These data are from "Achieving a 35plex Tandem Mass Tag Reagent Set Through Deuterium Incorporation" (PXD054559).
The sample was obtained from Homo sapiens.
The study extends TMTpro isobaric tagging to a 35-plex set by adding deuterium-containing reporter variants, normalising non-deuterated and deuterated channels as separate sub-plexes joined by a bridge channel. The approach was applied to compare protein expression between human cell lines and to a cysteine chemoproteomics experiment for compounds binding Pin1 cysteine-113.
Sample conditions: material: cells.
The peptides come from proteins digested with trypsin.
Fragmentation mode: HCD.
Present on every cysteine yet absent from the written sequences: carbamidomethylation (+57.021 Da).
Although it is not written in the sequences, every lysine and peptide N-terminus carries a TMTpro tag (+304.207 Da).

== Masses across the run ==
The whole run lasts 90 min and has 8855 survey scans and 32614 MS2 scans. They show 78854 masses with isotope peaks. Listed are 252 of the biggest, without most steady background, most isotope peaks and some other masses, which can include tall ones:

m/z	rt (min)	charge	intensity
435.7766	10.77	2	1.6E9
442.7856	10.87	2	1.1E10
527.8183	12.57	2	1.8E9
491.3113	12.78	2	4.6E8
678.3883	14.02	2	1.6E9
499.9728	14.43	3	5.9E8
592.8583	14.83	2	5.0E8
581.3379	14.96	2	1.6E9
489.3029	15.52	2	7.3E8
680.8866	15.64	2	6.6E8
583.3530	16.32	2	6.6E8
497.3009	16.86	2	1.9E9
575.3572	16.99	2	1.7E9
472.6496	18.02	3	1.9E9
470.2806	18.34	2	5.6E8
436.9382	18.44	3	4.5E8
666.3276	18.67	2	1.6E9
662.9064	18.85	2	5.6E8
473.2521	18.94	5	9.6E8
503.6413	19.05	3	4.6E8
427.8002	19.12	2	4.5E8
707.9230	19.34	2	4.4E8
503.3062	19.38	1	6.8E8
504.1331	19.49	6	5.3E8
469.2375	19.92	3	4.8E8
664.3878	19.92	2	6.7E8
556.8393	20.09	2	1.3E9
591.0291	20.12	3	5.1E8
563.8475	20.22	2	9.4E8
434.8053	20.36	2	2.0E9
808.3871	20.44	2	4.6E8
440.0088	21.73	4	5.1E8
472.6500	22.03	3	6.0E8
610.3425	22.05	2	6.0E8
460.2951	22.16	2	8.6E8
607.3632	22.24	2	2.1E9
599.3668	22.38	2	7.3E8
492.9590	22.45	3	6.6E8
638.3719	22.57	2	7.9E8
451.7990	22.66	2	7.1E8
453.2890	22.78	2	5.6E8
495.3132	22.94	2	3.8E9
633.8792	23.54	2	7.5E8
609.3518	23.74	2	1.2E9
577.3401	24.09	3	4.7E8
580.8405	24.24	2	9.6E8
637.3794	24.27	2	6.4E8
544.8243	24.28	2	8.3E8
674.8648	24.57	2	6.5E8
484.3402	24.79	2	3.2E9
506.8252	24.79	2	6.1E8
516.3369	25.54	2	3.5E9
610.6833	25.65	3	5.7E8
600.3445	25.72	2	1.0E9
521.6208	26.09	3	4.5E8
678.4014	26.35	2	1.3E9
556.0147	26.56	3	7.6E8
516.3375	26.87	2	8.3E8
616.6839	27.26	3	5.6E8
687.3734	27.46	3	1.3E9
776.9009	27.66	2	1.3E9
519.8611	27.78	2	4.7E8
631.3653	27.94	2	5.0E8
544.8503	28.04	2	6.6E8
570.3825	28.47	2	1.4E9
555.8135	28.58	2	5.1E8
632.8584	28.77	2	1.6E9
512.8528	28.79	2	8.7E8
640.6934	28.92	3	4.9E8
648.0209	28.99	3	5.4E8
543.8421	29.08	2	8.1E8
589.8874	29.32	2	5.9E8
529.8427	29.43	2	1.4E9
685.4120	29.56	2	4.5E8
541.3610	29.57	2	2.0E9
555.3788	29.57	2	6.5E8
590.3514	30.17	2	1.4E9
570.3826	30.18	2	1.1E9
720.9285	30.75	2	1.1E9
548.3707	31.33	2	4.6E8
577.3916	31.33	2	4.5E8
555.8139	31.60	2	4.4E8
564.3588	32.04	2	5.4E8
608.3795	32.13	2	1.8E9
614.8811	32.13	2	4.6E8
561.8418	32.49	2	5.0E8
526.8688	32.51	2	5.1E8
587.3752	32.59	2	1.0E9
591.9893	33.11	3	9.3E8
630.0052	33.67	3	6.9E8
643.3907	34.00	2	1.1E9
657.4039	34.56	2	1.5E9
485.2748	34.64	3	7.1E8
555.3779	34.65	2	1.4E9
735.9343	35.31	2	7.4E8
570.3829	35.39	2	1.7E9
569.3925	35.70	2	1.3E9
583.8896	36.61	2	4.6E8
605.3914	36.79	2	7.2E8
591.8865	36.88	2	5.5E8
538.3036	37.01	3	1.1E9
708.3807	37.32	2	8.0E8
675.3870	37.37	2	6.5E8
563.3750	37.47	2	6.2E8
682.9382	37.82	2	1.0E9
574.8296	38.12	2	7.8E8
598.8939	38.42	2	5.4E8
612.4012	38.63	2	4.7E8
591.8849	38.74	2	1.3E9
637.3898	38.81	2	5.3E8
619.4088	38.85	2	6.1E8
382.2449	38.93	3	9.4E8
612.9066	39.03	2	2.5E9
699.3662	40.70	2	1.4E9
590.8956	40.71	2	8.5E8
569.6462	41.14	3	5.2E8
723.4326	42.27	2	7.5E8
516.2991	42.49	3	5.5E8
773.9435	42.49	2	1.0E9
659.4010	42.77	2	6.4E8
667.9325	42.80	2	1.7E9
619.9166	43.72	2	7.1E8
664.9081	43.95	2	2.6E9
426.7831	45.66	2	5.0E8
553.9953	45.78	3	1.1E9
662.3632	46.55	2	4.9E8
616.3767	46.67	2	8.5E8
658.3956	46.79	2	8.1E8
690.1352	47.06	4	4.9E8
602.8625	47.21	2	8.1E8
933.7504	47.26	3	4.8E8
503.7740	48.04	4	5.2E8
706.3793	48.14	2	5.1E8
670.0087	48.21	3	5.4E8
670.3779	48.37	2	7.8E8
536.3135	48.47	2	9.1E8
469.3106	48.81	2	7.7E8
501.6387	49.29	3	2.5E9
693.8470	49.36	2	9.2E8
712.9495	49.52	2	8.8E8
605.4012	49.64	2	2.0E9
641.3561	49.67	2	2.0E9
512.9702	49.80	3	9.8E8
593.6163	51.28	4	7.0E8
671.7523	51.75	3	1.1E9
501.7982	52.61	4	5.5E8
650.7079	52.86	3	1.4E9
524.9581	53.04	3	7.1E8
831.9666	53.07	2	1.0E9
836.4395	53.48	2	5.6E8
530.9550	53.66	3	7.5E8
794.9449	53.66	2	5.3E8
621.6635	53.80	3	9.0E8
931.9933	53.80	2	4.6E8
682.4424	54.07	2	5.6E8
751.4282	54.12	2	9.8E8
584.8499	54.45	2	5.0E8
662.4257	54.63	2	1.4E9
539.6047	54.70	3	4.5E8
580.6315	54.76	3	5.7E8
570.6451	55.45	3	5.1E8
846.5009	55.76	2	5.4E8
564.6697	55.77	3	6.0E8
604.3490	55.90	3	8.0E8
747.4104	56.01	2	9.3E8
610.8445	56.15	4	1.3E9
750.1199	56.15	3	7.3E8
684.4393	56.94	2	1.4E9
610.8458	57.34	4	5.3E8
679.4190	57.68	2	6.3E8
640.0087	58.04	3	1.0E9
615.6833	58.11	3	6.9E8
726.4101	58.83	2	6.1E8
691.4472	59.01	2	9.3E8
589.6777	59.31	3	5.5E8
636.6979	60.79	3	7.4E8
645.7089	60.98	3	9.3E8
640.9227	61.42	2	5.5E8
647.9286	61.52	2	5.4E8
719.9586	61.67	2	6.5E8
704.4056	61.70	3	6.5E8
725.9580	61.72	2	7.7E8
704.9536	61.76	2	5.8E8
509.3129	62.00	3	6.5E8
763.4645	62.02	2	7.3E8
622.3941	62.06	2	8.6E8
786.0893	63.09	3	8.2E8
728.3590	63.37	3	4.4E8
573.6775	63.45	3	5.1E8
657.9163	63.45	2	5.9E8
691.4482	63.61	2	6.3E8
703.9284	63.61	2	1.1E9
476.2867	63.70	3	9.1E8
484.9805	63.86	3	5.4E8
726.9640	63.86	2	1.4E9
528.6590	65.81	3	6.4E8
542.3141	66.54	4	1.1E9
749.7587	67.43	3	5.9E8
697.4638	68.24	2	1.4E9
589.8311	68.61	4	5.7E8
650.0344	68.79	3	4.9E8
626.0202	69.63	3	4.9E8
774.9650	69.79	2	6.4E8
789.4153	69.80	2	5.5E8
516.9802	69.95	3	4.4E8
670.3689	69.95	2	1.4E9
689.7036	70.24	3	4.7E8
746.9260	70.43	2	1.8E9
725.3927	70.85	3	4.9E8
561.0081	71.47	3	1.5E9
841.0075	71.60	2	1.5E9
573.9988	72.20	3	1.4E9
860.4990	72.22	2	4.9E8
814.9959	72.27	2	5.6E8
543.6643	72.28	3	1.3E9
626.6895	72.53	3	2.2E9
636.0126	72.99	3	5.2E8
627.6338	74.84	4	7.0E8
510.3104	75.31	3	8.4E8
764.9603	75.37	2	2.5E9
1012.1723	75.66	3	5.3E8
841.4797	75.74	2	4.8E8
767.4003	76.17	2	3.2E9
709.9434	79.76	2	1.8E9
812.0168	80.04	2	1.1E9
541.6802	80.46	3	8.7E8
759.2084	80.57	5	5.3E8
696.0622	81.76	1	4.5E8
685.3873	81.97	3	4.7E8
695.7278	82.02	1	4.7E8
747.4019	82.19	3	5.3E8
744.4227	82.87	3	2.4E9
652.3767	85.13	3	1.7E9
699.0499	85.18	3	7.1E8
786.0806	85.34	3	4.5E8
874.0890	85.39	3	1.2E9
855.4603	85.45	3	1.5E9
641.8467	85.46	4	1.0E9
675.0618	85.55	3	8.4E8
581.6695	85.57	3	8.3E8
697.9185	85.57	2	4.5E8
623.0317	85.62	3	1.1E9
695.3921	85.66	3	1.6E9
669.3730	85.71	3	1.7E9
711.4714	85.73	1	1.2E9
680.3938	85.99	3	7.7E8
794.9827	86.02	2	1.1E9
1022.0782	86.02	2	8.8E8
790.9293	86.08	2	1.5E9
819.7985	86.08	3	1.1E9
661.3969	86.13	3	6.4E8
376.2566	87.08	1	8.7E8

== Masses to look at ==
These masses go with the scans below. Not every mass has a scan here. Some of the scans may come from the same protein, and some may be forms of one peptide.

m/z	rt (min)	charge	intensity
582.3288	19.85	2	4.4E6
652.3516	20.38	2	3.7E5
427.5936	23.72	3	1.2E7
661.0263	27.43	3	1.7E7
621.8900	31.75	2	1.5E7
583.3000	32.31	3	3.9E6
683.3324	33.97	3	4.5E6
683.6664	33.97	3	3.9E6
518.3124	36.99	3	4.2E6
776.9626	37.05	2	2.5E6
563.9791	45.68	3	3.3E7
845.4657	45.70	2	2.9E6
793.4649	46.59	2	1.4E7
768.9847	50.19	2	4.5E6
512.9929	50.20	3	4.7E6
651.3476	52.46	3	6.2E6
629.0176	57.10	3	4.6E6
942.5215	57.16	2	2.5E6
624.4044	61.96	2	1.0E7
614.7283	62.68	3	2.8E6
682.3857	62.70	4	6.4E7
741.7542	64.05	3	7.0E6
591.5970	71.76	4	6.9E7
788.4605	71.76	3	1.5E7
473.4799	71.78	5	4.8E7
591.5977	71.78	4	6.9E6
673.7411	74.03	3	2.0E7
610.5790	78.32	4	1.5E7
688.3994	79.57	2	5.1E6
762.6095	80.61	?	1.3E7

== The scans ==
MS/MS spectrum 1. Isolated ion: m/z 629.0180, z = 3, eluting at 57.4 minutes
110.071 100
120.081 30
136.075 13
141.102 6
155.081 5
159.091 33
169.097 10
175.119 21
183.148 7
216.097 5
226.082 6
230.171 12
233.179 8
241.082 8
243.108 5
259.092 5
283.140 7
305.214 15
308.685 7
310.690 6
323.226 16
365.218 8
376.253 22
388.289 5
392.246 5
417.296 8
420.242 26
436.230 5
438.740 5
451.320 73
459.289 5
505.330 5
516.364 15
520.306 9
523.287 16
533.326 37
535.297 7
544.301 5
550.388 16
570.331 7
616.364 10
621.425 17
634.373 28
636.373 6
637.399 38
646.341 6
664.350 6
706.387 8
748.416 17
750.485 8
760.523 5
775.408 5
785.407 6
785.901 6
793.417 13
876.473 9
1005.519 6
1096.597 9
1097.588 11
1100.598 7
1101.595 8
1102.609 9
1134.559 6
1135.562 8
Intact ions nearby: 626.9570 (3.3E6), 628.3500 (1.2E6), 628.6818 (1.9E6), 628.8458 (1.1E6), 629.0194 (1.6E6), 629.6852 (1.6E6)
Candidate: DITNQEELWK picked at isotope +1 (tentative); else DITNQEEIWK picked at isotope +1 (tentative)
Source protein: STEAP1 protein (STEAP1, Q9UHE8) (or a close relative)
Fragment annotation for the leading candidate:
m/z 451.320: y1+
m/z 637.399: y2+
m/z 750.485: y3+
m/z 420.242: b1+
m/z 533.326: b2+
m/z 634.373: b3+
m/z 748.416: b4+
m/z 876.473: b5+
m/z 1005.519: b6+
m/z 1134.559: b7+
m/z 310.690: y2-NH3++
m/z 616.364: b3-H2O+
m/z 392.246: a1+
m/z 505.330: a2+
m/z 159.091: immonium W
m/z 305.214: intact tag
m/z 1135.562: b7+ isotope

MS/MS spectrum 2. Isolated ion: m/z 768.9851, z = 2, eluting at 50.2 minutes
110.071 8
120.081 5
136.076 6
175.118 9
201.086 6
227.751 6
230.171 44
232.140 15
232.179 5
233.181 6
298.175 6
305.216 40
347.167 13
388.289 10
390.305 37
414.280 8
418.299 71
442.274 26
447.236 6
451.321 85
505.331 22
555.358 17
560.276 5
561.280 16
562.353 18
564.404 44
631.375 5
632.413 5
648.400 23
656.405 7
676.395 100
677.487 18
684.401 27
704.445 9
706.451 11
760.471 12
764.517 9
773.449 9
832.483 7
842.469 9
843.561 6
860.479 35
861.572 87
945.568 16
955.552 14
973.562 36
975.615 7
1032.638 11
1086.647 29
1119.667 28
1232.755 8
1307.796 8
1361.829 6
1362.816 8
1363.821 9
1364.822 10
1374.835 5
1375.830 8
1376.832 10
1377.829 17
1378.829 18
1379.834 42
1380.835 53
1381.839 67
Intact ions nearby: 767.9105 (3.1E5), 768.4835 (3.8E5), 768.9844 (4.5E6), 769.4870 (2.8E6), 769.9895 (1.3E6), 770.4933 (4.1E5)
Candidate: ISGNPSLIK (confident)
Source protein: Forkhead box protein P1 (FOXP1, Q9H334)
Fragment annotation:
m/z 451.321: y1+
m/z 564.404: y2+
m/z 677.487: y3+
m/z 764.517: y4+
m/z 861.572: y5+
m/z 975.615: y6+
m/z 1032.638: y7+
m/z 1119.667: y8+
m/z 418.299: b1+
m/z 505.331: b2+
m/z 562.353: b3+
m/z 676.395: b4+
m/z 773.449: b5+
m/z 860.479: b6+
m/z 973.562: b7+
m/z 1086.647: b8+
m/z 843.561: y5-H2O+
m/z 842.469: b6-H2O+
m/z 955.552: b7-H2O+
m/z 390.305: a1+
m/z 648.400: a4+
m/z 832.483: a6+
m/z 945.568: a7+
m/z 760.471: prec-NH3++
m/z 298.175: PSL internal
m/z 305.216: intact tag

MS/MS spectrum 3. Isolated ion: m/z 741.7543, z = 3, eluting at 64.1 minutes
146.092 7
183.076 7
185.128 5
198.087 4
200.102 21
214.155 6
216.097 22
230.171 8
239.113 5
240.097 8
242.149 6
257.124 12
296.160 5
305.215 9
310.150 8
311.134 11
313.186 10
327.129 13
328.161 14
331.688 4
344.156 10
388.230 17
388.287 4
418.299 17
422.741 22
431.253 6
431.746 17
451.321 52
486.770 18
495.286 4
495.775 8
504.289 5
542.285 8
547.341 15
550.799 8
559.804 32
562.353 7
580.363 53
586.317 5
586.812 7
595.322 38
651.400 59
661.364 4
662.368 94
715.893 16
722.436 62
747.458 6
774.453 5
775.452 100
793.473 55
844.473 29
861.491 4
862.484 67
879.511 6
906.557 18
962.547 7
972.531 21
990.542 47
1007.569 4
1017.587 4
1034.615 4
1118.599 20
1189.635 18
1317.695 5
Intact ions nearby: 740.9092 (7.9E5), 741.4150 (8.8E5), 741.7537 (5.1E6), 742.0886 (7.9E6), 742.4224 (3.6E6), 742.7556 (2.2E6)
Candidate: IEDLSQQAQLAAAEK (confident)
Source protein: Nascent polypeptide-associated complex subunit alpha (NACA, Q13765)
Fragment annotation:
m/z 451.321: y1+
m/z 580.363: y2+
m/z 651.400: y3+
m/z 722.436: y4+
m/z 793.473: y5+
m/z 906.557: y6+
m/z 1034.615: y7+
m/z 418.299: b1+
m/z 547.341: b2+
m/z 662.368: b3+
m/z 775.452: b4+
m/z 862.484: b5+
m/z 990.542: b6+
m/z 1118.599: b7+
m/z 1189.635: b8+
m/z 1317.695: b9+
m/z 562.353: y2-H2O+
m/z 1017.587: y7-NH3+
m/z 715.893: y11-H2O++
m/z 844.473: b5-H2O+
m/z 972.531: b6-H2O+
m/z 747.458: a4+
m/z 962.547: a6+
m/z 185.128: LA internal
m/z 198.087: SQ-H2O internal
m/z 200.102: QA internal
m/z 214.155: QL-CO internal
m/z 216.097: SQ internal
m/z 242.149: QL internal
m/z 257.124: QQ internal
m/z 313.186: AQL internal
m/z 328.161: QQA internal
m/z 344.156: SQQ internal
m/z 305.215: intact tag

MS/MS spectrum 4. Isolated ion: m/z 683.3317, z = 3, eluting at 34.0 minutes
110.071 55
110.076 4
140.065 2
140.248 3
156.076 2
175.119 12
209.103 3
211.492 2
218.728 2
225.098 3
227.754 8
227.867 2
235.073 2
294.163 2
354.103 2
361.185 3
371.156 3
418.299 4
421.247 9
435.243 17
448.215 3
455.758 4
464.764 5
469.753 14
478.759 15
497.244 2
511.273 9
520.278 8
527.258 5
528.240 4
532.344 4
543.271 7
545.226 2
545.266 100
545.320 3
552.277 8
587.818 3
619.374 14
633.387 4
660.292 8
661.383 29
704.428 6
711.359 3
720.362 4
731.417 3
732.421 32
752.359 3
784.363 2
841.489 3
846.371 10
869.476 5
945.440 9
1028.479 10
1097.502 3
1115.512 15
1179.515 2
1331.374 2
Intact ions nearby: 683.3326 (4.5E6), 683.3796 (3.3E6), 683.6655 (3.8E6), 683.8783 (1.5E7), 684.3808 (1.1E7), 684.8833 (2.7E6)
Candidate: LGGEAHSM(ox)VWDPSGER (confident)
Source protein: Aladin (AAAS, Q9NRG9)
Fragment annotation:
m/z 175.119: y1+
m/z 361.185: y3+
m/z 448.215: y4+
m/z 545.266: y5+
m/z 660.292: y6+
m/z 846.371: y7+
m/z 945.440: y8+
m/z 1179.515: y10+
m/z 418.299: b1+
m/z 532.344: b3+
m/z 661.383: b4+
m/z 732.421: b5+
m/z 869.476: b6+
m/z 435.243: b6++
m/z 478.759: b7++
m/z 552.277: b8++
m/z 752.359: b11++
m/z 527.258: y5-H2O+
m/z 528.240: y5-NH3+
m/z 1028.479: y9-CH4SO+
m/z 1115.512: y10-CH4SO+
m/z 469.753: b7-H2O++
m/z 543.271: b8-H2O++
m/z 633.387: a4+
m/z 704.428: a5+
m/z 841.489: a6+
m/z 209.103: AH internal
m/z 225.098: HS internal
m/z 235.073: SM(ox) internal
m/z 371.156: PSGE internal
m/z 110.071: immonium H

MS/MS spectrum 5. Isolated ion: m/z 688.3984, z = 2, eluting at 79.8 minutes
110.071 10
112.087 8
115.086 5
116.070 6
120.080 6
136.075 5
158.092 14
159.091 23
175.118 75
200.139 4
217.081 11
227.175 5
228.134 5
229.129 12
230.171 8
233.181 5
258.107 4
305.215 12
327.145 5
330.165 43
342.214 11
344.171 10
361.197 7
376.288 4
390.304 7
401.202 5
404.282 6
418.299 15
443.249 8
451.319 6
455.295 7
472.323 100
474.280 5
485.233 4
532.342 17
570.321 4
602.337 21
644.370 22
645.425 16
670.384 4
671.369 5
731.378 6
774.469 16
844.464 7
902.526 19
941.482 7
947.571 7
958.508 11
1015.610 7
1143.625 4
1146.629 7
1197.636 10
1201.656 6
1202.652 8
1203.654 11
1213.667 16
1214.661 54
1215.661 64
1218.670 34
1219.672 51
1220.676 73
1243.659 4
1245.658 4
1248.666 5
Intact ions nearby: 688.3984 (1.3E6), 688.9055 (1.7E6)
Candidate: INIEQLWR (fairly confident)
Source protein: Cleavage stimulation factor subunit 3 (CSTF3, Q12996)
Fragment annotation:
m/z 175.118: y1+
m/z 361.197: y2+
m/z 474.280: y3+
m/z 602.337: y4+
m/z 731.378: y5+
m/z 844.464: y6+
m/z 958.508: y7+
m/z 418.299: b1+
m/z 532.342: b2+
m/z 645.425: b3+
m/z 774.469: b4+
m/z 902.526: b5+
m/z 1015.610: b6+
m/z 158.092: y1-NH3+
m/z 344.171: y2-NH3+
m/z 941.482: y7-NH3+
m/z 390.304: a1+
m/z 485.233: NIEQ internal
m/z 112.087: immonium R-NH3
m/z 159.091: immonium W
m/z 305.215: intact tag

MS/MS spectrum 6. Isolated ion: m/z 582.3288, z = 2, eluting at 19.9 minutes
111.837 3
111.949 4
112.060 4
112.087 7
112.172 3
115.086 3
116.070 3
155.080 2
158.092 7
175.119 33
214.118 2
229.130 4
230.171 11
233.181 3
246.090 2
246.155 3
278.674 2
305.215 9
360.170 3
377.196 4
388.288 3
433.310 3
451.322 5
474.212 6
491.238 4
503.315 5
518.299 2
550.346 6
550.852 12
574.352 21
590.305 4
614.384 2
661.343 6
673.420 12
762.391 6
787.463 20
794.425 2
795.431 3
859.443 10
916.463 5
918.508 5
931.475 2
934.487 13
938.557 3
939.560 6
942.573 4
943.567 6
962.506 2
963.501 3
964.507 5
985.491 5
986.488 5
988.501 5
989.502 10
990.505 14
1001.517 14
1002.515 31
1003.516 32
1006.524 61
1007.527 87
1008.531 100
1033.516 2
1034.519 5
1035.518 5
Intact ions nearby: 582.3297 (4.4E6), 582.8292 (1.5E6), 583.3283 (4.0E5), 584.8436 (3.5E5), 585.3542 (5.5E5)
Candidate: PTAVNMAR (confident)
Source protein: Methylthioribose-1-phosphate isomerase (MRI1, Q9BV20)
Fragment annotation:
m/z 175.119: y1+
m/z 246.155: y2+
m/z 377.196: y3+
m/z 491.238: y4+
m/z 590.305: y5+
m/z 661.343: y6+
m/z 762.391: y7+
m/z 503.315: b2+
m/z 574.352: b3+
m/z 673.420: b4+
m/z 787.463: b5+
m/z 918.508: b6+
m/z 158.092: y1-NH3+
m/z 229.130: y2-NH3+
m/z 360.170: y3-NH3+
m/z 474.212: y4-NH3+
m/z 112.087: immonium R-NH3
m/z 305.215: intact tag

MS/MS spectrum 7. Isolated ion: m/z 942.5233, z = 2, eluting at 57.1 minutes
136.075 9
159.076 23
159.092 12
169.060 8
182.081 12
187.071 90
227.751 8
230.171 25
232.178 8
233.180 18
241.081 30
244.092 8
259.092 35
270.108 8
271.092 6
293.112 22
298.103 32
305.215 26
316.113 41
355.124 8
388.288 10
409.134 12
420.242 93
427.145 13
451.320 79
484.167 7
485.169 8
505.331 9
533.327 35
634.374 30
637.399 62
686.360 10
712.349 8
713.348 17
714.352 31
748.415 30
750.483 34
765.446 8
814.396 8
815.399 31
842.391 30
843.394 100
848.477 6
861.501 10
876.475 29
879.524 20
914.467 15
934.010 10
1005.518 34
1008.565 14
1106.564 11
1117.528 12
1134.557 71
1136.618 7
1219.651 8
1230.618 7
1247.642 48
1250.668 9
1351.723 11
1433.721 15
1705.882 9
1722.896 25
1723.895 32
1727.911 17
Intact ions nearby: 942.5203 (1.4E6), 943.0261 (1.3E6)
Candidate: DITNQEELWK (tentative); else DITNQEEIWK (tentative)
Source protein: STEAP1 protein (STEAP1, Q9UHE8) (or a close relative)
Fragment annotation for the leading candidate:
m/z 451.320: y1+
m/z 637.399: y2+
m/z 750.483: y3+
m/z 879.524: y4+
m/z 1008.565: y5+
m/z 1136.618: y6+
m/z 1250.668: y7+
m/z 1351.723: y8+
m/z 420.242: b1+
m/z 533.327: b2+
m/z 634.374: b3+
m/z 748.415: b4+
m/z 876.475: b5+
m/z 1005.518: b6+
m/z 1134.557: b7+
m/z 1247.642: b8+
m/z 1433.721: b9+
m/z 1117.528: b7-NH3+
m/z 1230.618: b8-NH3+
m/z 505.331: a2+
m/z 848.477: a5+
m/z 1106.564: a7+
m/z 1219.651: a8+
m/z 934.010: prec-NH3++
m/z 241.081: EE-H2O internal
m/z 259.092: EE internal
m/z 159.092: immonium W
m/z 305.215: intact tag

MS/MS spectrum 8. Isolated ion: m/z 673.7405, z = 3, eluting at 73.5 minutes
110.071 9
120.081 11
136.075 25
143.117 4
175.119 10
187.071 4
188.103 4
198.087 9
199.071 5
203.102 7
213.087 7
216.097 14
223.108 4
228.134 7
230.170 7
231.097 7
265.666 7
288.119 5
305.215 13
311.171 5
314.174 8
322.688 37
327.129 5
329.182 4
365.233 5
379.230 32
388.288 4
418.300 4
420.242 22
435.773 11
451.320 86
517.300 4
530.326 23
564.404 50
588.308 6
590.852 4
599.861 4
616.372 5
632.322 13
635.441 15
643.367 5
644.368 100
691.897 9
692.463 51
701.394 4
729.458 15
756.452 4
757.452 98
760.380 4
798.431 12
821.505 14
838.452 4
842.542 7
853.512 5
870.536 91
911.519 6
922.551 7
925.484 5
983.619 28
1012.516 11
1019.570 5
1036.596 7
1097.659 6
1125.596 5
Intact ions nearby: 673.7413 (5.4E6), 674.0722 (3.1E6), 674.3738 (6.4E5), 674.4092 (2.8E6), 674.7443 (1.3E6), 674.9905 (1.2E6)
Candidate: PQNLLINTEGAIK (confident)
Source protein: Cyclin-dependent kinase 2 (CDK2, P24941)
Fragment annotation:
m/z 451.320: y1+
m/z 564.404: y2+
m/z 635.441: y3+
m/z 692.463: y4+
m/z 821.505: y5+
m/z 922.551: y6+
m/z 1036.596: y7+
m/z 530.326: b2+
m/z 644.368: b3+
m/z 757.452: b4+
m/z 870.536: b5+
m/z 983.619: b6+
m/z 1097.659: b7+
m/z 1019.570: y7-NH3+
m/z 853.512: b5-NH3+
m/z 616.372: a3+
m/z 729.458: a4+
m/z 842.542: a5+
m/z 187.071: EG internal
m/z 188.103: NT-CO internal
m/z 198.087: NT-H2O internal
m/z 203.102: TE-CO internal
m/z 213.087: TE-H2O internal
m/z 216.097: NT internal
m/z 228.134: NL internal
m/z 231.097: TE internal
m/z 288.119: TEG internal
m/z 311.171: INT-H2O internal
m/z 329.182: INT internal
m/z 305.215: intact tag

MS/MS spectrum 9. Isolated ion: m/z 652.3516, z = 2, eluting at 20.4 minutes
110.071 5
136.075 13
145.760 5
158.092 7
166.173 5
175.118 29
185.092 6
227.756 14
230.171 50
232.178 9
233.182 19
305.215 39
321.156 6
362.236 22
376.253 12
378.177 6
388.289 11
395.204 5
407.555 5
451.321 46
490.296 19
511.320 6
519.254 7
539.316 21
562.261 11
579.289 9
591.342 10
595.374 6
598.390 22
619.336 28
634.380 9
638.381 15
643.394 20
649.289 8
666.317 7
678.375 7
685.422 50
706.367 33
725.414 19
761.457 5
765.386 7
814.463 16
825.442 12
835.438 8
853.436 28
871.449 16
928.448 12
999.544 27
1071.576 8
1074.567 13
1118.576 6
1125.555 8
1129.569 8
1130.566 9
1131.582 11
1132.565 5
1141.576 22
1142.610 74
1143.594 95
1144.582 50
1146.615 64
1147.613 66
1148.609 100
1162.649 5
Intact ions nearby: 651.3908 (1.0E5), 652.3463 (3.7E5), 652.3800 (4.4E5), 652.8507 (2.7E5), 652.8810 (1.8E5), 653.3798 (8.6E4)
Candidate: AYVSPSGYR (confident)
Source protein: Rab GTPase-binding effector protein 1 (RABEP1, Q15276)
Fragment annotation:
m/z 175.118: y1+
m/z 395.204: y3+
m/z 579.289: y5+
m/z 666.317: y6+
m/z 765.386: y7+
m/z 928.448: y8+
m/z 376.253: b1+
m/z 539.316: b2+
m/z 638.381: b3+
m/z 725.414: b4+
m/z 1129.569: b8+
m/z 158.092: y1-NH3+
m/z 321.156: y2-NH3+
m/z 378.177: y3-NH3+
m/z 562.261: y5-NH3+
m/z 649.289: y6-NH3+
m/z 511.320: a2+
m/z 136.075: immonium Y
m/z 305.215: intact tag
m/z 1130.566: b8+ isotope

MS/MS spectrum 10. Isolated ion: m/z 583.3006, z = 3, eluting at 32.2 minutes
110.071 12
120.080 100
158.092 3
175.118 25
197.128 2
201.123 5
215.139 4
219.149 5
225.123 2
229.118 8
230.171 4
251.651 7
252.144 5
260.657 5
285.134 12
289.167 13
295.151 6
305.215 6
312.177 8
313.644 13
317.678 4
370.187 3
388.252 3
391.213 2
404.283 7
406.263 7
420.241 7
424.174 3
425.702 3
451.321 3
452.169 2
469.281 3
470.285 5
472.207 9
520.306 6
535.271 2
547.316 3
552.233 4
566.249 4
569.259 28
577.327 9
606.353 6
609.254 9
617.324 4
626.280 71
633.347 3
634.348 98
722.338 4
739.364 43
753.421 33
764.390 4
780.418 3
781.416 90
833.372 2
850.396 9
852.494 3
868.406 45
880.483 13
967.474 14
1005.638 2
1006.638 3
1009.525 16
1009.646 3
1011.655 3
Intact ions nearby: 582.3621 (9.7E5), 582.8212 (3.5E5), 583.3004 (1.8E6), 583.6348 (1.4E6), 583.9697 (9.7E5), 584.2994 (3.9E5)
Candidate: TNGGFVELGPCHR (confident)
Source protein: N-acetylgalactosaminyltransferase 7 (GALNT7, Q86SF2)
Fragment annotation:
m/z 175.118: y1+
m/z 312.177: y2+
m/z 472.207: y3+
m/z 569.259: y4+
m/z 285.134: y4++
m/z 626.280: y5+
m/z 313.644: y5++
m/z 739.364: y6+
m/z 370.187: y6++
m/z 868.406: y7+
m/z 967.474: y8+
m/z 406.263: b1+
m/z 520.306: b2+
m/z 577.327: b3+
m/z 634.348: b4+
m/z 781.416: b5+
m/z 880.483: b6+
m/z 1009.525: b7+
m/z 158.092: y1-NH3+
m/z 295.151: y2-NH3+
m/z 552.233: y4-NH3+
m/z 609.254: y5-NH3+
m/z 722.338: y6-NH3+
m/z 850.396: y7-H2O+
m/z 425.702: y7-H2O++
m/z 617.324: b4-NH3+
m/z 764.390: b5-NH3+
m/z 606.353: a4+
m/z 753.421: a5+
m/z 852.494: a6+
m/z 201.123: VE-CO internal
m/z 229.118: VE internal
m/z 452.169: GPCH internal
m/z 110.071: immonium H
m/z 120.080: immonium F
m/z 305.215: intact tag

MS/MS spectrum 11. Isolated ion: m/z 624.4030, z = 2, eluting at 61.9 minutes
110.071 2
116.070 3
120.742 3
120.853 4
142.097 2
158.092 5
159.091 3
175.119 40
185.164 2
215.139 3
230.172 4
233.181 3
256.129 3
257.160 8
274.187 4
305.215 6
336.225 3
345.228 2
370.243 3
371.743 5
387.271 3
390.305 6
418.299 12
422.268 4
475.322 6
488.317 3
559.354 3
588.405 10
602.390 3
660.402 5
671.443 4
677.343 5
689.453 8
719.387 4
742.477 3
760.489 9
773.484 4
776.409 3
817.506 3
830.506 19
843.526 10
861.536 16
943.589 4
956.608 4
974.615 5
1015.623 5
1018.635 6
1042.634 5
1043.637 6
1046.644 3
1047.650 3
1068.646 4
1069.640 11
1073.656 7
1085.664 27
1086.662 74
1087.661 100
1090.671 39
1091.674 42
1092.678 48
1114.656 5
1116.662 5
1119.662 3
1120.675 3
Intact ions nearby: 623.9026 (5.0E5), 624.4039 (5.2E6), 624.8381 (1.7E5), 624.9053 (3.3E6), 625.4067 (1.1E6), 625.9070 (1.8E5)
Candidate: LGLTATLVR (confident)
Source protein: General transcription and DNA repair factor IIH helicase/translocase subunit XPB (ERCC3, P19447)
Fragment annotation:
m/z 175.119: y1+
m/z 274.187: y2+
m/z 387.271: y3+
m/z 488.317: y4+
m/z 559.354: y5+
m/z 660.402: y6+
m/z 773.484: y7+
m/z 830.506: y8+
m/z 418.299: b1+
m/z 475.322: b2+
m/z 588.405: b3+
m/z 689.453: b4+
m/z 760.489: b5+
m/z 861.536: b6+
m/z 974.615: b7+
m/z 158.092: y1-NH3+
m/z 257.160: y2-NH3+
m/z 370.243: y3-NH3+
m/z 671.443: b4-H2O+
m/z 742.477: b5-H2O+
m/z 843.526: b6-H2O+
m/z 956.608: b7-H2O+
m/z 390.305: a1+
m/z 305.215: intact tag

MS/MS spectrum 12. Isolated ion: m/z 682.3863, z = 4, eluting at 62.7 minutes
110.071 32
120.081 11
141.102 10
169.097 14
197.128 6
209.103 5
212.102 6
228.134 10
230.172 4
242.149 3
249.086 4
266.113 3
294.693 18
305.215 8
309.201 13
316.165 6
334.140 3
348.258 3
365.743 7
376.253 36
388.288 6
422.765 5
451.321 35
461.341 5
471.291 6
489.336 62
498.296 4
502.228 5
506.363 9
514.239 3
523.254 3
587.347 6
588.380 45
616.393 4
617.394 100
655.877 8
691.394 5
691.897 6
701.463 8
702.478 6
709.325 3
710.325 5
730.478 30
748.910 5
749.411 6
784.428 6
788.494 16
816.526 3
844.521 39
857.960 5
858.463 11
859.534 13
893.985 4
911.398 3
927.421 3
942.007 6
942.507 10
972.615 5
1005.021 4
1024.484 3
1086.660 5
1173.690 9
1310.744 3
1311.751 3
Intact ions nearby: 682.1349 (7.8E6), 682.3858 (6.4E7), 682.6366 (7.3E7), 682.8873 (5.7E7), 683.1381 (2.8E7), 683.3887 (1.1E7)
Candidate: AIQINPAFADAHSNLASIHK (confident)
Source protein: UDP-N-acetylglucosamine--peptide N-acetylglucosaminyltransferase 110 kDa subunit (OGT, O15294)
Fragment annotation:
m/z 451.321: y1+
m/z 588.380: y2+
m/z 294.693: y2++
m/z 701.463: y3+
m/z 788.494: y4+
m/z 859.534: y5+
m/z 972.615: y6+
m/z 1086.660: y7+
m/z 1173.690: y8+
m/z 587.347: y8++
m/z 1310.744: y9+
m/z 655.877: y9++
m/z 691.394: y10++
m/z 748.910: y11++
m/z 784.428: y12++
m/z 857.960: y13++
m/z 942.007: y15++
m/z 376.253: b1+
m/z 489.336: b2+
m/z 617.394: b3+
m/z 730.478: b4+
m/z 844.521: b5+
m/z 1005.021: b17-NH3++
m/z 348.258: a1+
m/z 461.341: a2+
m/z 816.526: a5+
m/z 141.102: PA-CO internal
m/z 169.097: PA internal
m/z 209.103: AH internal
m/z 212.102: NP internal
m/z 228.134: IN internal
m/z 242.149: IQ internal
m/z 316.165: PAF internal
m/z 334.140: FAD internal
m/z 502.228: PAFAD internal
m/z 110.071: immonium H
m/z 120.081: immonium F
m/z 305.215: intact tag
m/z 691.897: y10++ isotope
m/z 749.411: y11++ isotope
m/z 942.507: y15++ isotope
m/z 1311.751: y9+ isotope

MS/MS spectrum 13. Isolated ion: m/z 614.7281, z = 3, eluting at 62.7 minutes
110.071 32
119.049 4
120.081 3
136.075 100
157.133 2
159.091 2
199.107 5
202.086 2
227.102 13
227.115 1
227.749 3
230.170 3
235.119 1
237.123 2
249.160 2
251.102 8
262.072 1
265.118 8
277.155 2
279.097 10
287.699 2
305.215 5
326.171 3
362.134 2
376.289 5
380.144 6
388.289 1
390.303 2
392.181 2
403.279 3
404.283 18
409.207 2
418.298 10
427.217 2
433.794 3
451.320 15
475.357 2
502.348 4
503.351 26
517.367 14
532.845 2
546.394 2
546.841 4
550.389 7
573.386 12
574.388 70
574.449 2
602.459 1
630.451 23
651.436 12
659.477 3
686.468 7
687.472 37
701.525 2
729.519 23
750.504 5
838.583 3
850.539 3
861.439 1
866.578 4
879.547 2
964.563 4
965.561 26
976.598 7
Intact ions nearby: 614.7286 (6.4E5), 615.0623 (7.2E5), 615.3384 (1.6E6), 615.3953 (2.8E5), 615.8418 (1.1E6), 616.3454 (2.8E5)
Candidate: LVIVHPEVTVK (confident)
Source protein: Gem-associated protein 4 (GEMIN4, P57678)
Fragment annotation:
m/z 451.320: y1+
m/z 550.389: y2+
m/z 651.436: y3+
m/z 750.504: y4+
m/z 879.547: y5+
m/z 976.598: y6+
m/z 418.298: b1+
m/z 517.367: b2+
m/z 630.451: b3+
m/z 729.519: b4+
m/z 866.578: b5+
m/z 433.794: b5++
m/z 546.841: b7++
m/z 390.303: a1+
m/z 602.459: a3+
m/z 701.525: a4+
m/z 838.583: a5+
m/z 326.171: PEV internal
m/z 427.217: PEVT internal
m/z 110.071: immonium H
m/z 305.215: intact tag

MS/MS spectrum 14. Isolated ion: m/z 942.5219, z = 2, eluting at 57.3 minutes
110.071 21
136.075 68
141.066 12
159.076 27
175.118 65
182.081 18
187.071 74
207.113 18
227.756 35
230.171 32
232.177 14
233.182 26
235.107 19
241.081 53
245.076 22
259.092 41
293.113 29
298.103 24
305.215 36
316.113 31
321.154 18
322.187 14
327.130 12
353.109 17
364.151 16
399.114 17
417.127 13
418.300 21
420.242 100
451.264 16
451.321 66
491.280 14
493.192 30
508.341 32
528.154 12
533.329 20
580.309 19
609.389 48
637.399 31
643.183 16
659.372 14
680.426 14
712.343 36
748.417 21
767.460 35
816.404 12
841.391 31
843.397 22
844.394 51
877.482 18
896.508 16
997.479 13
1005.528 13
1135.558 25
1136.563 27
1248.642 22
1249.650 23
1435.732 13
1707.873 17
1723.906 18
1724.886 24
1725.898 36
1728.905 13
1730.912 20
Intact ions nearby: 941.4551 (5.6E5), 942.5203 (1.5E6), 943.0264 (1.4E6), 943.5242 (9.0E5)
Candidate: DITNQEELWK (tentative); else DITNQEEIWK (tentative)
Source protein: STEAP1 protein (STEAP1, Q9UHE8) (or a close relative)
Fragment annotation for the leading candidate:
m/z 451.321: y1+
m/z 637.399: y2+
m/z 420.242: b1+
m/z 533.329: b2+
m/z 748.417: b4+
m/z 1005.528: b6+
m/z 305.215: intact tag

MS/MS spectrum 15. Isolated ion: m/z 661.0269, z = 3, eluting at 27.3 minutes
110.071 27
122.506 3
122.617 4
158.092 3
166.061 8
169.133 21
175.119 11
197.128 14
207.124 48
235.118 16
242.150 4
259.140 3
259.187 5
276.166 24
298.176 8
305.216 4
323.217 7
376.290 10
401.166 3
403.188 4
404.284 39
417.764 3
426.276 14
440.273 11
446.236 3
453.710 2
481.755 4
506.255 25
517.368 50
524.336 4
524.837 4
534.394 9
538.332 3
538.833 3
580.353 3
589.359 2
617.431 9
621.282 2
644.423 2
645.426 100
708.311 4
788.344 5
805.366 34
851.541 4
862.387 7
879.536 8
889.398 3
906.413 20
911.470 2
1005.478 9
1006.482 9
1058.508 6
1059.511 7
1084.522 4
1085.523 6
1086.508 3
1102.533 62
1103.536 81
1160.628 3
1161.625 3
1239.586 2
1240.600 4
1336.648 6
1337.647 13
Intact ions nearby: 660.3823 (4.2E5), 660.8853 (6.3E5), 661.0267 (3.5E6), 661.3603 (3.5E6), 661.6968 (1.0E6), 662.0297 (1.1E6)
Candidate: VLQPHPVTPSDTETR (confident)
Source protein: Gem-associated protein 4 (GEMIN4, P57678)
Fragment annotation:
m/z 175.119: y1+
m/z 276.166: y2+
m/z 506.255: y4+
m/z 621.282: y5+
m/z 708.311: y6+
m/z 805.366: y7+
m/z 403.188: y7++
m/z 906.413: y8+
m/z 453.710: y8++
m/z 1005.478: y9+
m/z 1102.533: y10+
m/z 1239.586: y11+
m/z 1336.648: y12+
m/z 404.284: b1+
m/z 517.368: b2+
m/z 645.426: b3+
m/z 879.536: b5+
m/z 440.273: b5++
m/z 538.332: b7++
m/z 158.092: y1-NH3+
m/z 259.140: y2-NH3+
m/z 788.344: y7-NH3+
m/z 889.398: y8-NH3+
m/z 1084.522: y10-H2O+
m/z 376.290: a1+
m/z 617.431: a3+
m/z 851.541: a5+
m/z 169.133: PV-CO internal
m/z 197.128: PV internal
m/z 207.124: PH-CO internal
m/z 235.118: PH internal
m/z 242.150: LQ internal
m/z 298.176: PVT internal
m/z 401.166: TPSD internal
m/z 110.071: immonium H
m/z 305.216: intact tag
m/z 538.833: b7++ isotope
m/z 1006.482: y9+ isotope
m/z 1103.536: y10+ isotope

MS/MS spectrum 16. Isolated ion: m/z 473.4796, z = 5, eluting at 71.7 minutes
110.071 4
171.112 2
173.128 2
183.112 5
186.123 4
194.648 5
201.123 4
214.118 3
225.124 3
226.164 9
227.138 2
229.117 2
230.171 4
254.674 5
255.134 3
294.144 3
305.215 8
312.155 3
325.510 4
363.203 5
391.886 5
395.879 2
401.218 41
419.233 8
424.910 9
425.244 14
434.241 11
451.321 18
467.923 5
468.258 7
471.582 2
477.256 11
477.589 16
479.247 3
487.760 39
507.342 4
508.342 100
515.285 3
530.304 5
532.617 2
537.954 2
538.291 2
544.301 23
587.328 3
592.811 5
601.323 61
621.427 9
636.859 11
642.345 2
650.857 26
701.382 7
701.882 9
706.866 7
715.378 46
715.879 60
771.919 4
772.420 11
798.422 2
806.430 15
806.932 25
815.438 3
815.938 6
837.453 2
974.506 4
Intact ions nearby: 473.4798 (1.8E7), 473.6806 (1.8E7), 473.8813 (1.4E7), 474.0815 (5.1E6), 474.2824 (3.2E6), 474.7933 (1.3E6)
Candidate: RDFNHINVELSLLGK (confident)
Source protein: Large ribosomal subunit protein uL6 (RPL9, P32969)
Fragment annotation:
m/z 451.321: y1+
m/z 226.164: y1++
m/z 508.342: y2+
m/z 254.674: y2++
m/z 621.427: y3+
m/z 837.453: b4+
m/z 419.233: b4++
m/z 974.506: b5+
m/z 487.760: b5++
m/z 325.510: b5+++
m/z 544.301: b6++
m/z 363.203: b6+++
m/z 601.323: b7++
m/z 401.218: b7+++
m/z 650.857: b8++
m/z 434.241: b8+++
m/z 715.378: b9++
m/z 477.256: b9+++
m/z 771.919: b10++
m/z 815.438: b11++
m/z 479.247: b5-NH3++
m/z 592.811: b7-NH3++
m/z 642.345: b8-NH3++
m/z 706.866: b9-NH3++
m/z 806.430: b11-H2O++
m/z 171.112: LG internal
m/z 173.128: LS-CO internal
m/z 183.112: LS-H2O internal
m/z 186.123: NV-CO internal
m/z 201.123: LS internal
m/z 214.118: NV internal
m/z 229.117: VE internal
m/z 110.071: immonium H
m/z 305.215: intact tag
m/z 477.589: b9+++ isotope
m/z 715.879: b9++ isotope
m/z 806.932: b11-H2O++ isotope

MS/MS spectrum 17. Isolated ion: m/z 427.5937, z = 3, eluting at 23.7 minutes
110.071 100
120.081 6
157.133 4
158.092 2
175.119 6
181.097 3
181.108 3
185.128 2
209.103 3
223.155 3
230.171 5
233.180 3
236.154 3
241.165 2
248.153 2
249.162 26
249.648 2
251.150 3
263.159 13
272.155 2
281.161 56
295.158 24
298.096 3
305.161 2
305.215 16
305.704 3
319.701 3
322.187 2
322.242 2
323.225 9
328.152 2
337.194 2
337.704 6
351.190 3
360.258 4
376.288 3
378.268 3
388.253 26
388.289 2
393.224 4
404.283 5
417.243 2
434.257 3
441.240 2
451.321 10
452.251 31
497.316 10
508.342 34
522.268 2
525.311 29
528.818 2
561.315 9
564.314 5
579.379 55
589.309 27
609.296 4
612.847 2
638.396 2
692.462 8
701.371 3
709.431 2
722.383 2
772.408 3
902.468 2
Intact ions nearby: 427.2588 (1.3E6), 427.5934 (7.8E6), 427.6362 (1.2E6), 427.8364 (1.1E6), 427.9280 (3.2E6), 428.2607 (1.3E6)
Candidate: no reliable match

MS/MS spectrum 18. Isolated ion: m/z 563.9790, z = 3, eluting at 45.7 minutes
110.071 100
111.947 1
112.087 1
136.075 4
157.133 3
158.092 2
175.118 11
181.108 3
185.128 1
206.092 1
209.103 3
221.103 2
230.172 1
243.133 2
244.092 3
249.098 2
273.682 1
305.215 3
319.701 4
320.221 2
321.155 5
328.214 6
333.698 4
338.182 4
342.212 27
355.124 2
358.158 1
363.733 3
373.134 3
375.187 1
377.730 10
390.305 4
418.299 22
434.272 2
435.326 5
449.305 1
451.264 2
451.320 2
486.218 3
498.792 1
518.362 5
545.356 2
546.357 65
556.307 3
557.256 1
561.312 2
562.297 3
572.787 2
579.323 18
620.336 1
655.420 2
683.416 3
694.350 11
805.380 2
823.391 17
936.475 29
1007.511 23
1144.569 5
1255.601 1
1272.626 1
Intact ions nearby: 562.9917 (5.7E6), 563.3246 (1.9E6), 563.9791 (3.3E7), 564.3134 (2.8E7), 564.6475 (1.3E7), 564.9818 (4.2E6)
Candidate: LQHALEDQIYR (confident)
Source protein: Nonsense-mediated mRNA decay factor SMG8 (SMG8, Q8ND04)
Fragment annotation:
m/z 175.118: y1+
m/z 338.182: y2+
m/z 451.264: y3+
m/z 579.323: y4+
m/z 694.350: y5+
m/z 823.391: y6+
m/z 936.475: y7+
m/z 1007.511: y8+
m/z 1144.569: y9+
m/z 572.787: y9++
m/z 1272.626: y10+
m/z 418.299: b1+
m/z 546.357: b2+
m/z 683.416: b3+
m/z 342.212: b3++
m/z 377.730: b4++
m/z 434.272: b5++
m/z 498.792: b6++
m/z 556.307: b7++
m/z 620.336: b8++
m/z 158.092: y1-NH3+
m/z 321.155: y2-NH3+
m/z 561.312: y4-H2O+
m/z 562.297: y4-NH3+
m/z 805.380: y6-H2O+
m/z 1255.601: y10-NH3+
m/z 333.698: b3-NH3++
m/z 390.305: a1+
m/z 518.362: a2+
m/z 655.420: a3+
m/z 157.133: AL-CO internal
m/z 181.108: HA-CO internal
m/z 185.128: AL internal
m/z 209.103: HA internal
m/z 243.133: LE internal
m/z 244.092: DQ internal
m/z 355.124: EDQ-H2O internal
m/z 358.158: LED internal
m/z 373.134: EDQ internal
m/z 486.218: LEDQ internal
m/z 110.071: immonium H
m/z 112.087: immonium R-NH3
m/z 136.075: immonium Y
m/z 305.215: intact tag

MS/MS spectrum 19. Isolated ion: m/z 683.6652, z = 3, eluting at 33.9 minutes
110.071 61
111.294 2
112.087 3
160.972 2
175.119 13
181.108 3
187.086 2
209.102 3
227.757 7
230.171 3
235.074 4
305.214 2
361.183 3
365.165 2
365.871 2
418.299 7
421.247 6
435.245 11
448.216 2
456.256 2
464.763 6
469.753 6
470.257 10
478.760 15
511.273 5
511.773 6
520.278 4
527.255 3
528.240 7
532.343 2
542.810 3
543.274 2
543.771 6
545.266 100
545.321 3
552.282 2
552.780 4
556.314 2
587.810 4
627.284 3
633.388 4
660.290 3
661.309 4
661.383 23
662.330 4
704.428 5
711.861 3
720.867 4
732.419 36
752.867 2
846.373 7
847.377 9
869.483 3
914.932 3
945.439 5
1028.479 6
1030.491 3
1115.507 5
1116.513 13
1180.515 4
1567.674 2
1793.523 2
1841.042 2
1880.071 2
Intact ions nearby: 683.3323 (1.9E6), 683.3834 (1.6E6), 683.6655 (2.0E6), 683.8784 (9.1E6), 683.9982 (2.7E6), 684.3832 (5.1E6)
Candidate: LGGEAHSM(ox)VWDPSGER picked at isotope +1 (confident)
Source protein: Aladin (AAAS, Q9NRG9)
Fragment annotation:
m/z 175.119: y1+
m/z 361.183: y3+
m/z 448.216: y4+
m/z 545.266: y5+
m/z 660.290: y6+
m/z 846.373: y7+
m/z 945.439: y8+
m/z 418.299: b1+
m/z 532.343: b3+
m/z 661.383: b4+
m/z 732.419: b5+
m/z 869.483: b6+
m/z 435.245: b6++
m/z 478.760: b7++
m/z 552.282: b8++
m/z 527.255: y5-H2O+
m/z 528.240: y5-NH3+
m/z 1028.479: y9-CH4SO+
m/z 1115.507: y10-CH4SO+
m/z 469.753: b7-H2O++
m/z 543.274: b8-H2O++
m/z 633.388: a4+
m/z 704.428: a5+
m/z 181.108: AH-CO internal
m/z 209.102: AH internal
m/z 235.074: SM(ox) internal
m/z 110.071: immonium H
m/z 112.087: immonium R-NH3
m/z 305.214: intact tag
m/z 470.257: b7-H2O++ isotope
m/z 543.771: b8-H2O++ isotope
m/z 552.780: b8++ isotope
m/z 847.377: y7+ isotope
m/z 1116.513: y10-CH4SO+ isotope

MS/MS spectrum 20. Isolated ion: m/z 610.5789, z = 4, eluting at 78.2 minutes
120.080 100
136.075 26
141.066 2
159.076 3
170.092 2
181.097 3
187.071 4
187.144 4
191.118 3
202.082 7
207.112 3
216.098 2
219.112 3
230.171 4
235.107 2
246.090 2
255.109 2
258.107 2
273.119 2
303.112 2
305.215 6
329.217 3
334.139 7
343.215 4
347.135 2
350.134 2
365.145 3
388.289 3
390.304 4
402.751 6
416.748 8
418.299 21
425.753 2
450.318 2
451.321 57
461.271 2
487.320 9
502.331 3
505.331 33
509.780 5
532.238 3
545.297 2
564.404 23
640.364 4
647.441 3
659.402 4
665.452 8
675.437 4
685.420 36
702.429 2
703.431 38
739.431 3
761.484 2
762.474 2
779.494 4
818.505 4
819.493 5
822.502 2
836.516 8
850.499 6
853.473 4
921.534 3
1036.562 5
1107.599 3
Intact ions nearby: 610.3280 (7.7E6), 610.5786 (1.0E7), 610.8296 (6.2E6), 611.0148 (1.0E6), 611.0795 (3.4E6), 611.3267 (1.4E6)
Candidate: ISPTFADAYSNMGNTLK picked at isotope +1 (confident)
Source protein: UDP-N-acetylglucosamine--peptide N-acetylglucosaminyltransferase 110 kDa subunit (OGT, O15294)
Fragment annotation:
m/z 451.321: y1+
m/z 564.404: y2+
m/z 665.452: y3+
m/z 779.494: y4+
m/z 836.516: y5+
m/z 418.299: b1+
m/z 505.331: b2+
m/z 703.431: b4+
m/z 850.499: b5+
m/z 921.534: b6+
m/z 1036.562: b7+
m/z 1107.599: b8+
m/z 647.441: y3-H2O+
m/z 761.484: y4-H2O+
m/z 762.474: y4-NH3+
m/z 818.505: y5-H2O+
m/z 819.493: y5-NH3+
m/z 487.320: b2-H2O+
m/z 685.420: b4-H2O+
m/z 390.304: a1+
m/z 675.437: a4+
m/z 822.502: a5+
m/z 159.076: AD-CO internal
m/z 187.071: AD internal
m/z 191.118: FA-CO internal
m/z 202.082: SN internal
m/z 207.112: AY-CO internal
m/z 216.098: NT internal
m/z 219.112: FA internal
m/z 235.107: AY internal
m/z 246.090: NM internal
m/z 255.109: GNT-H2O internal
m/z 258.107: ADA internal
m/z 273.119: GNT internal
m/z 303.112: NMG internal
m/z 334.139: FAD internal
m/z 347.135: YSN-H2O internal
m/z 350.134: DAY internal
m/z 365.145: YSN internal
m/z 532.238: PTFAD internal
m/z 120.080: immonium F
m/z 136.075: immonium Y
m/z 305.215: intact tag

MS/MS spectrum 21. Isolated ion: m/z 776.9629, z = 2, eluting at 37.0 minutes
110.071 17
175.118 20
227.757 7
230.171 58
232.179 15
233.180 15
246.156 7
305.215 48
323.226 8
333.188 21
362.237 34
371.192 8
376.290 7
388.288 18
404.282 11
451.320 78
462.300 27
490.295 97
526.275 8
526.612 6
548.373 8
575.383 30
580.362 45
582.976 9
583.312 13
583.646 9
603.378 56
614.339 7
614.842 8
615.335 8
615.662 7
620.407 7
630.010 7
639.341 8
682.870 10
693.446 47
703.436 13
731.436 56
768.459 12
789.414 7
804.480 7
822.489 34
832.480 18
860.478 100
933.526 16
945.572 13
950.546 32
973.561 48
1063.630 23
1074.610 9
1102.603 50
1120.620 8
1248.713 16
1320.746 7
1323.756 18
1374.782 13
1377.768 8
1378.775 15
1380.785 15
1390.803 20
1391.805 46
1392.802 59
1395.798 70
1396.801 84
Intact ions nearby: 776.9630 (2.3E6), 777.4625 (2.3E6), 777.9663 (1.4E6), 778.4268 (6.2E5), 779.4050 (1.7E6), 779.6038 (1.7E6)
Candidate: GQIQELEK (confident)
Source protein: Centrosome-associated protein CEP250 (CEP250, Q9BV73)
Fragment annotation:
m/z 451.320: y1+
m/z 580.362: y2+
m/z 693.446: y3+
m/z 822.489: y4+
m/z 950.546: y5+
m/z 1063.630: y6+
m/z 362.237: b1+
m/z 490.295: b2+
m/z 603.378: b3+
m/z 731.436: b4+
m/z 860.478: b5+
m/z 973.561: b6+
m/z 1102.603: b7+
m/z 804.480: y4-H2O+
m/z 933.526: y5-NH3+
m/z 462.300: a2+
m/z 575.383: a3+
m/z 703.436: a4+
m/z 832.480: a5+
m/z 945.572: a6+
m/z 1074.610: a7+
m/z 371.192: IQE internal
m/z 305.215: intact tag

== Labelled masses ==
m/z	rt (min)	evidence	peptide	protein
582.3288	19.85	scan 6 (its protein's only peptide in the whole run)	PTAVNMAR	MRI1 (rests on one peptide)
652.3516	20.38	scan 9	AYVSPSGYR	RABEP1
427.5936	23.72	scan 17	unknown	-
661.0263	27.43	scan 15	VLQPHPVTPSDTETR	GEMIN4
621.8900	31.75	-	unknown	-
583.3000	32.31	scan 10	TNGGFVELGPCHR	GALNT7
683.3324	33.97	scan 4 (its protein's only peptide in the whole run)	LGGEAHSM(ox)VWDPSGER	AAAS (rests on one peptide)
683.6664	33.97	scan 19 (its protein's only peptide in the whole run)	LGGEAHSM(ox)VWDPSGER picked at isotope +1	AAAS (rests on one peptide)
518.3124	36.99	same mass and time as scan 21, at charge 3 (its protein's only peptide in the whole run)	GQIQELEK	CEP250 (rests on one peptide)
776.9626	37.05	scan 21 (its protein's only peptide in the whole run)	GQIQELEK	CEP250 (rests on one peptide)
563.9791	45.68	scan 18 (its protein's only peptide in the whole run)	LQHALEDQIYR	SMG8 (rests on one peptide)
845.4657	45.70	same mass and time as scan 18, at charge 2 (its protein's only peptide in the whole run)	LQHALEDQIYR	SMG8 (rests on one peptide)
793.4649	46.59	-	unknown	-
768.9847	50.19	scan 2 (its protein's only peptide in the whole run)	ISGNPSLIK	FOXP1 (rests on one peptide)
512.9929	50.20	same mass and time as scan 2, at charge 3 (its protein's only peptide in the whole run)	ISGNPSLIK	FOXP1 (rests on one peptide)
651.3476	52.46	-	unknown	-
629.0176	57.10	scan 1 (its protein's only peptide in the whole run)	DITNQEELWK picked at isotope +1 (I or L uncertain)	STEAP1 (or a close relative) (rests on one peptide)
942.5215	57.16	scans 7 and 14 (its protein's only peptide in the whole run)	DITNQEELWK (I or L uncertain)	STEAP1 (or a close relative) (rests on one peptide)
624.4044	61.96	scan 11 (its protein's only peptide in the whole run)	LGLTATLVR	ERCC3 (rests on one peptide)
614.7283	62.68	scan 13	LVIVHPEVTVK	GEMIN4
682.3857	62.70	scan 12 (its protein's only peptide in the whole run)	AIQINPAFADAHSNLASIHK	OGT (rests on one peptide)
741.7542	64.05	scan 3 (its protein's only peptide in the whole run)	IEDLSQQAQLAAAEK	NACA (rests on one peptide)
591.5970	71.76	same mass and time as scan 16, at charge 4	RDFNHINVELSLLGK	RPL9
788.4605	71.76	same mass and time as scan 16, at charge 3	RDFNHINVELSLLGK	RPL9
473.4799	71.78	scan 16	RDFNHINVELSLLGK	RPL9
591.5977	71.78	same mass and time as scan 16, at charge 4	RDFNHINVELSLLGK	RPL9
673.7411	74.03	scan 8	PQNLLINTEGAIK	CDK2
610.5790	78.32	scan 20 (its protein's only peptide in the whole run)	ISPTFADAYSNMGNTLK picked at isotope +1	OGT (rests on one peptide)
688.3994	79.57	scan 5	INIEQLWR	CSTF3
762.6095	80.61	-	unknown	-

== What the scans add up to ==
- Scans 12 and 20: 2 peptides of UDP-N-acetylglucosamine--peptide N-acetylglucosaminyltransferase 110 kDa subunit (OGT, O15294). These scans cover residues 390-406 and 421-440 of its 1046 residues.
- Scans 13 and 15: 2 peptides of Gem-associated protein 4 (GEMIN4, P57678). These scans cover residues 77-91 and 552-562 of its 1058 residues.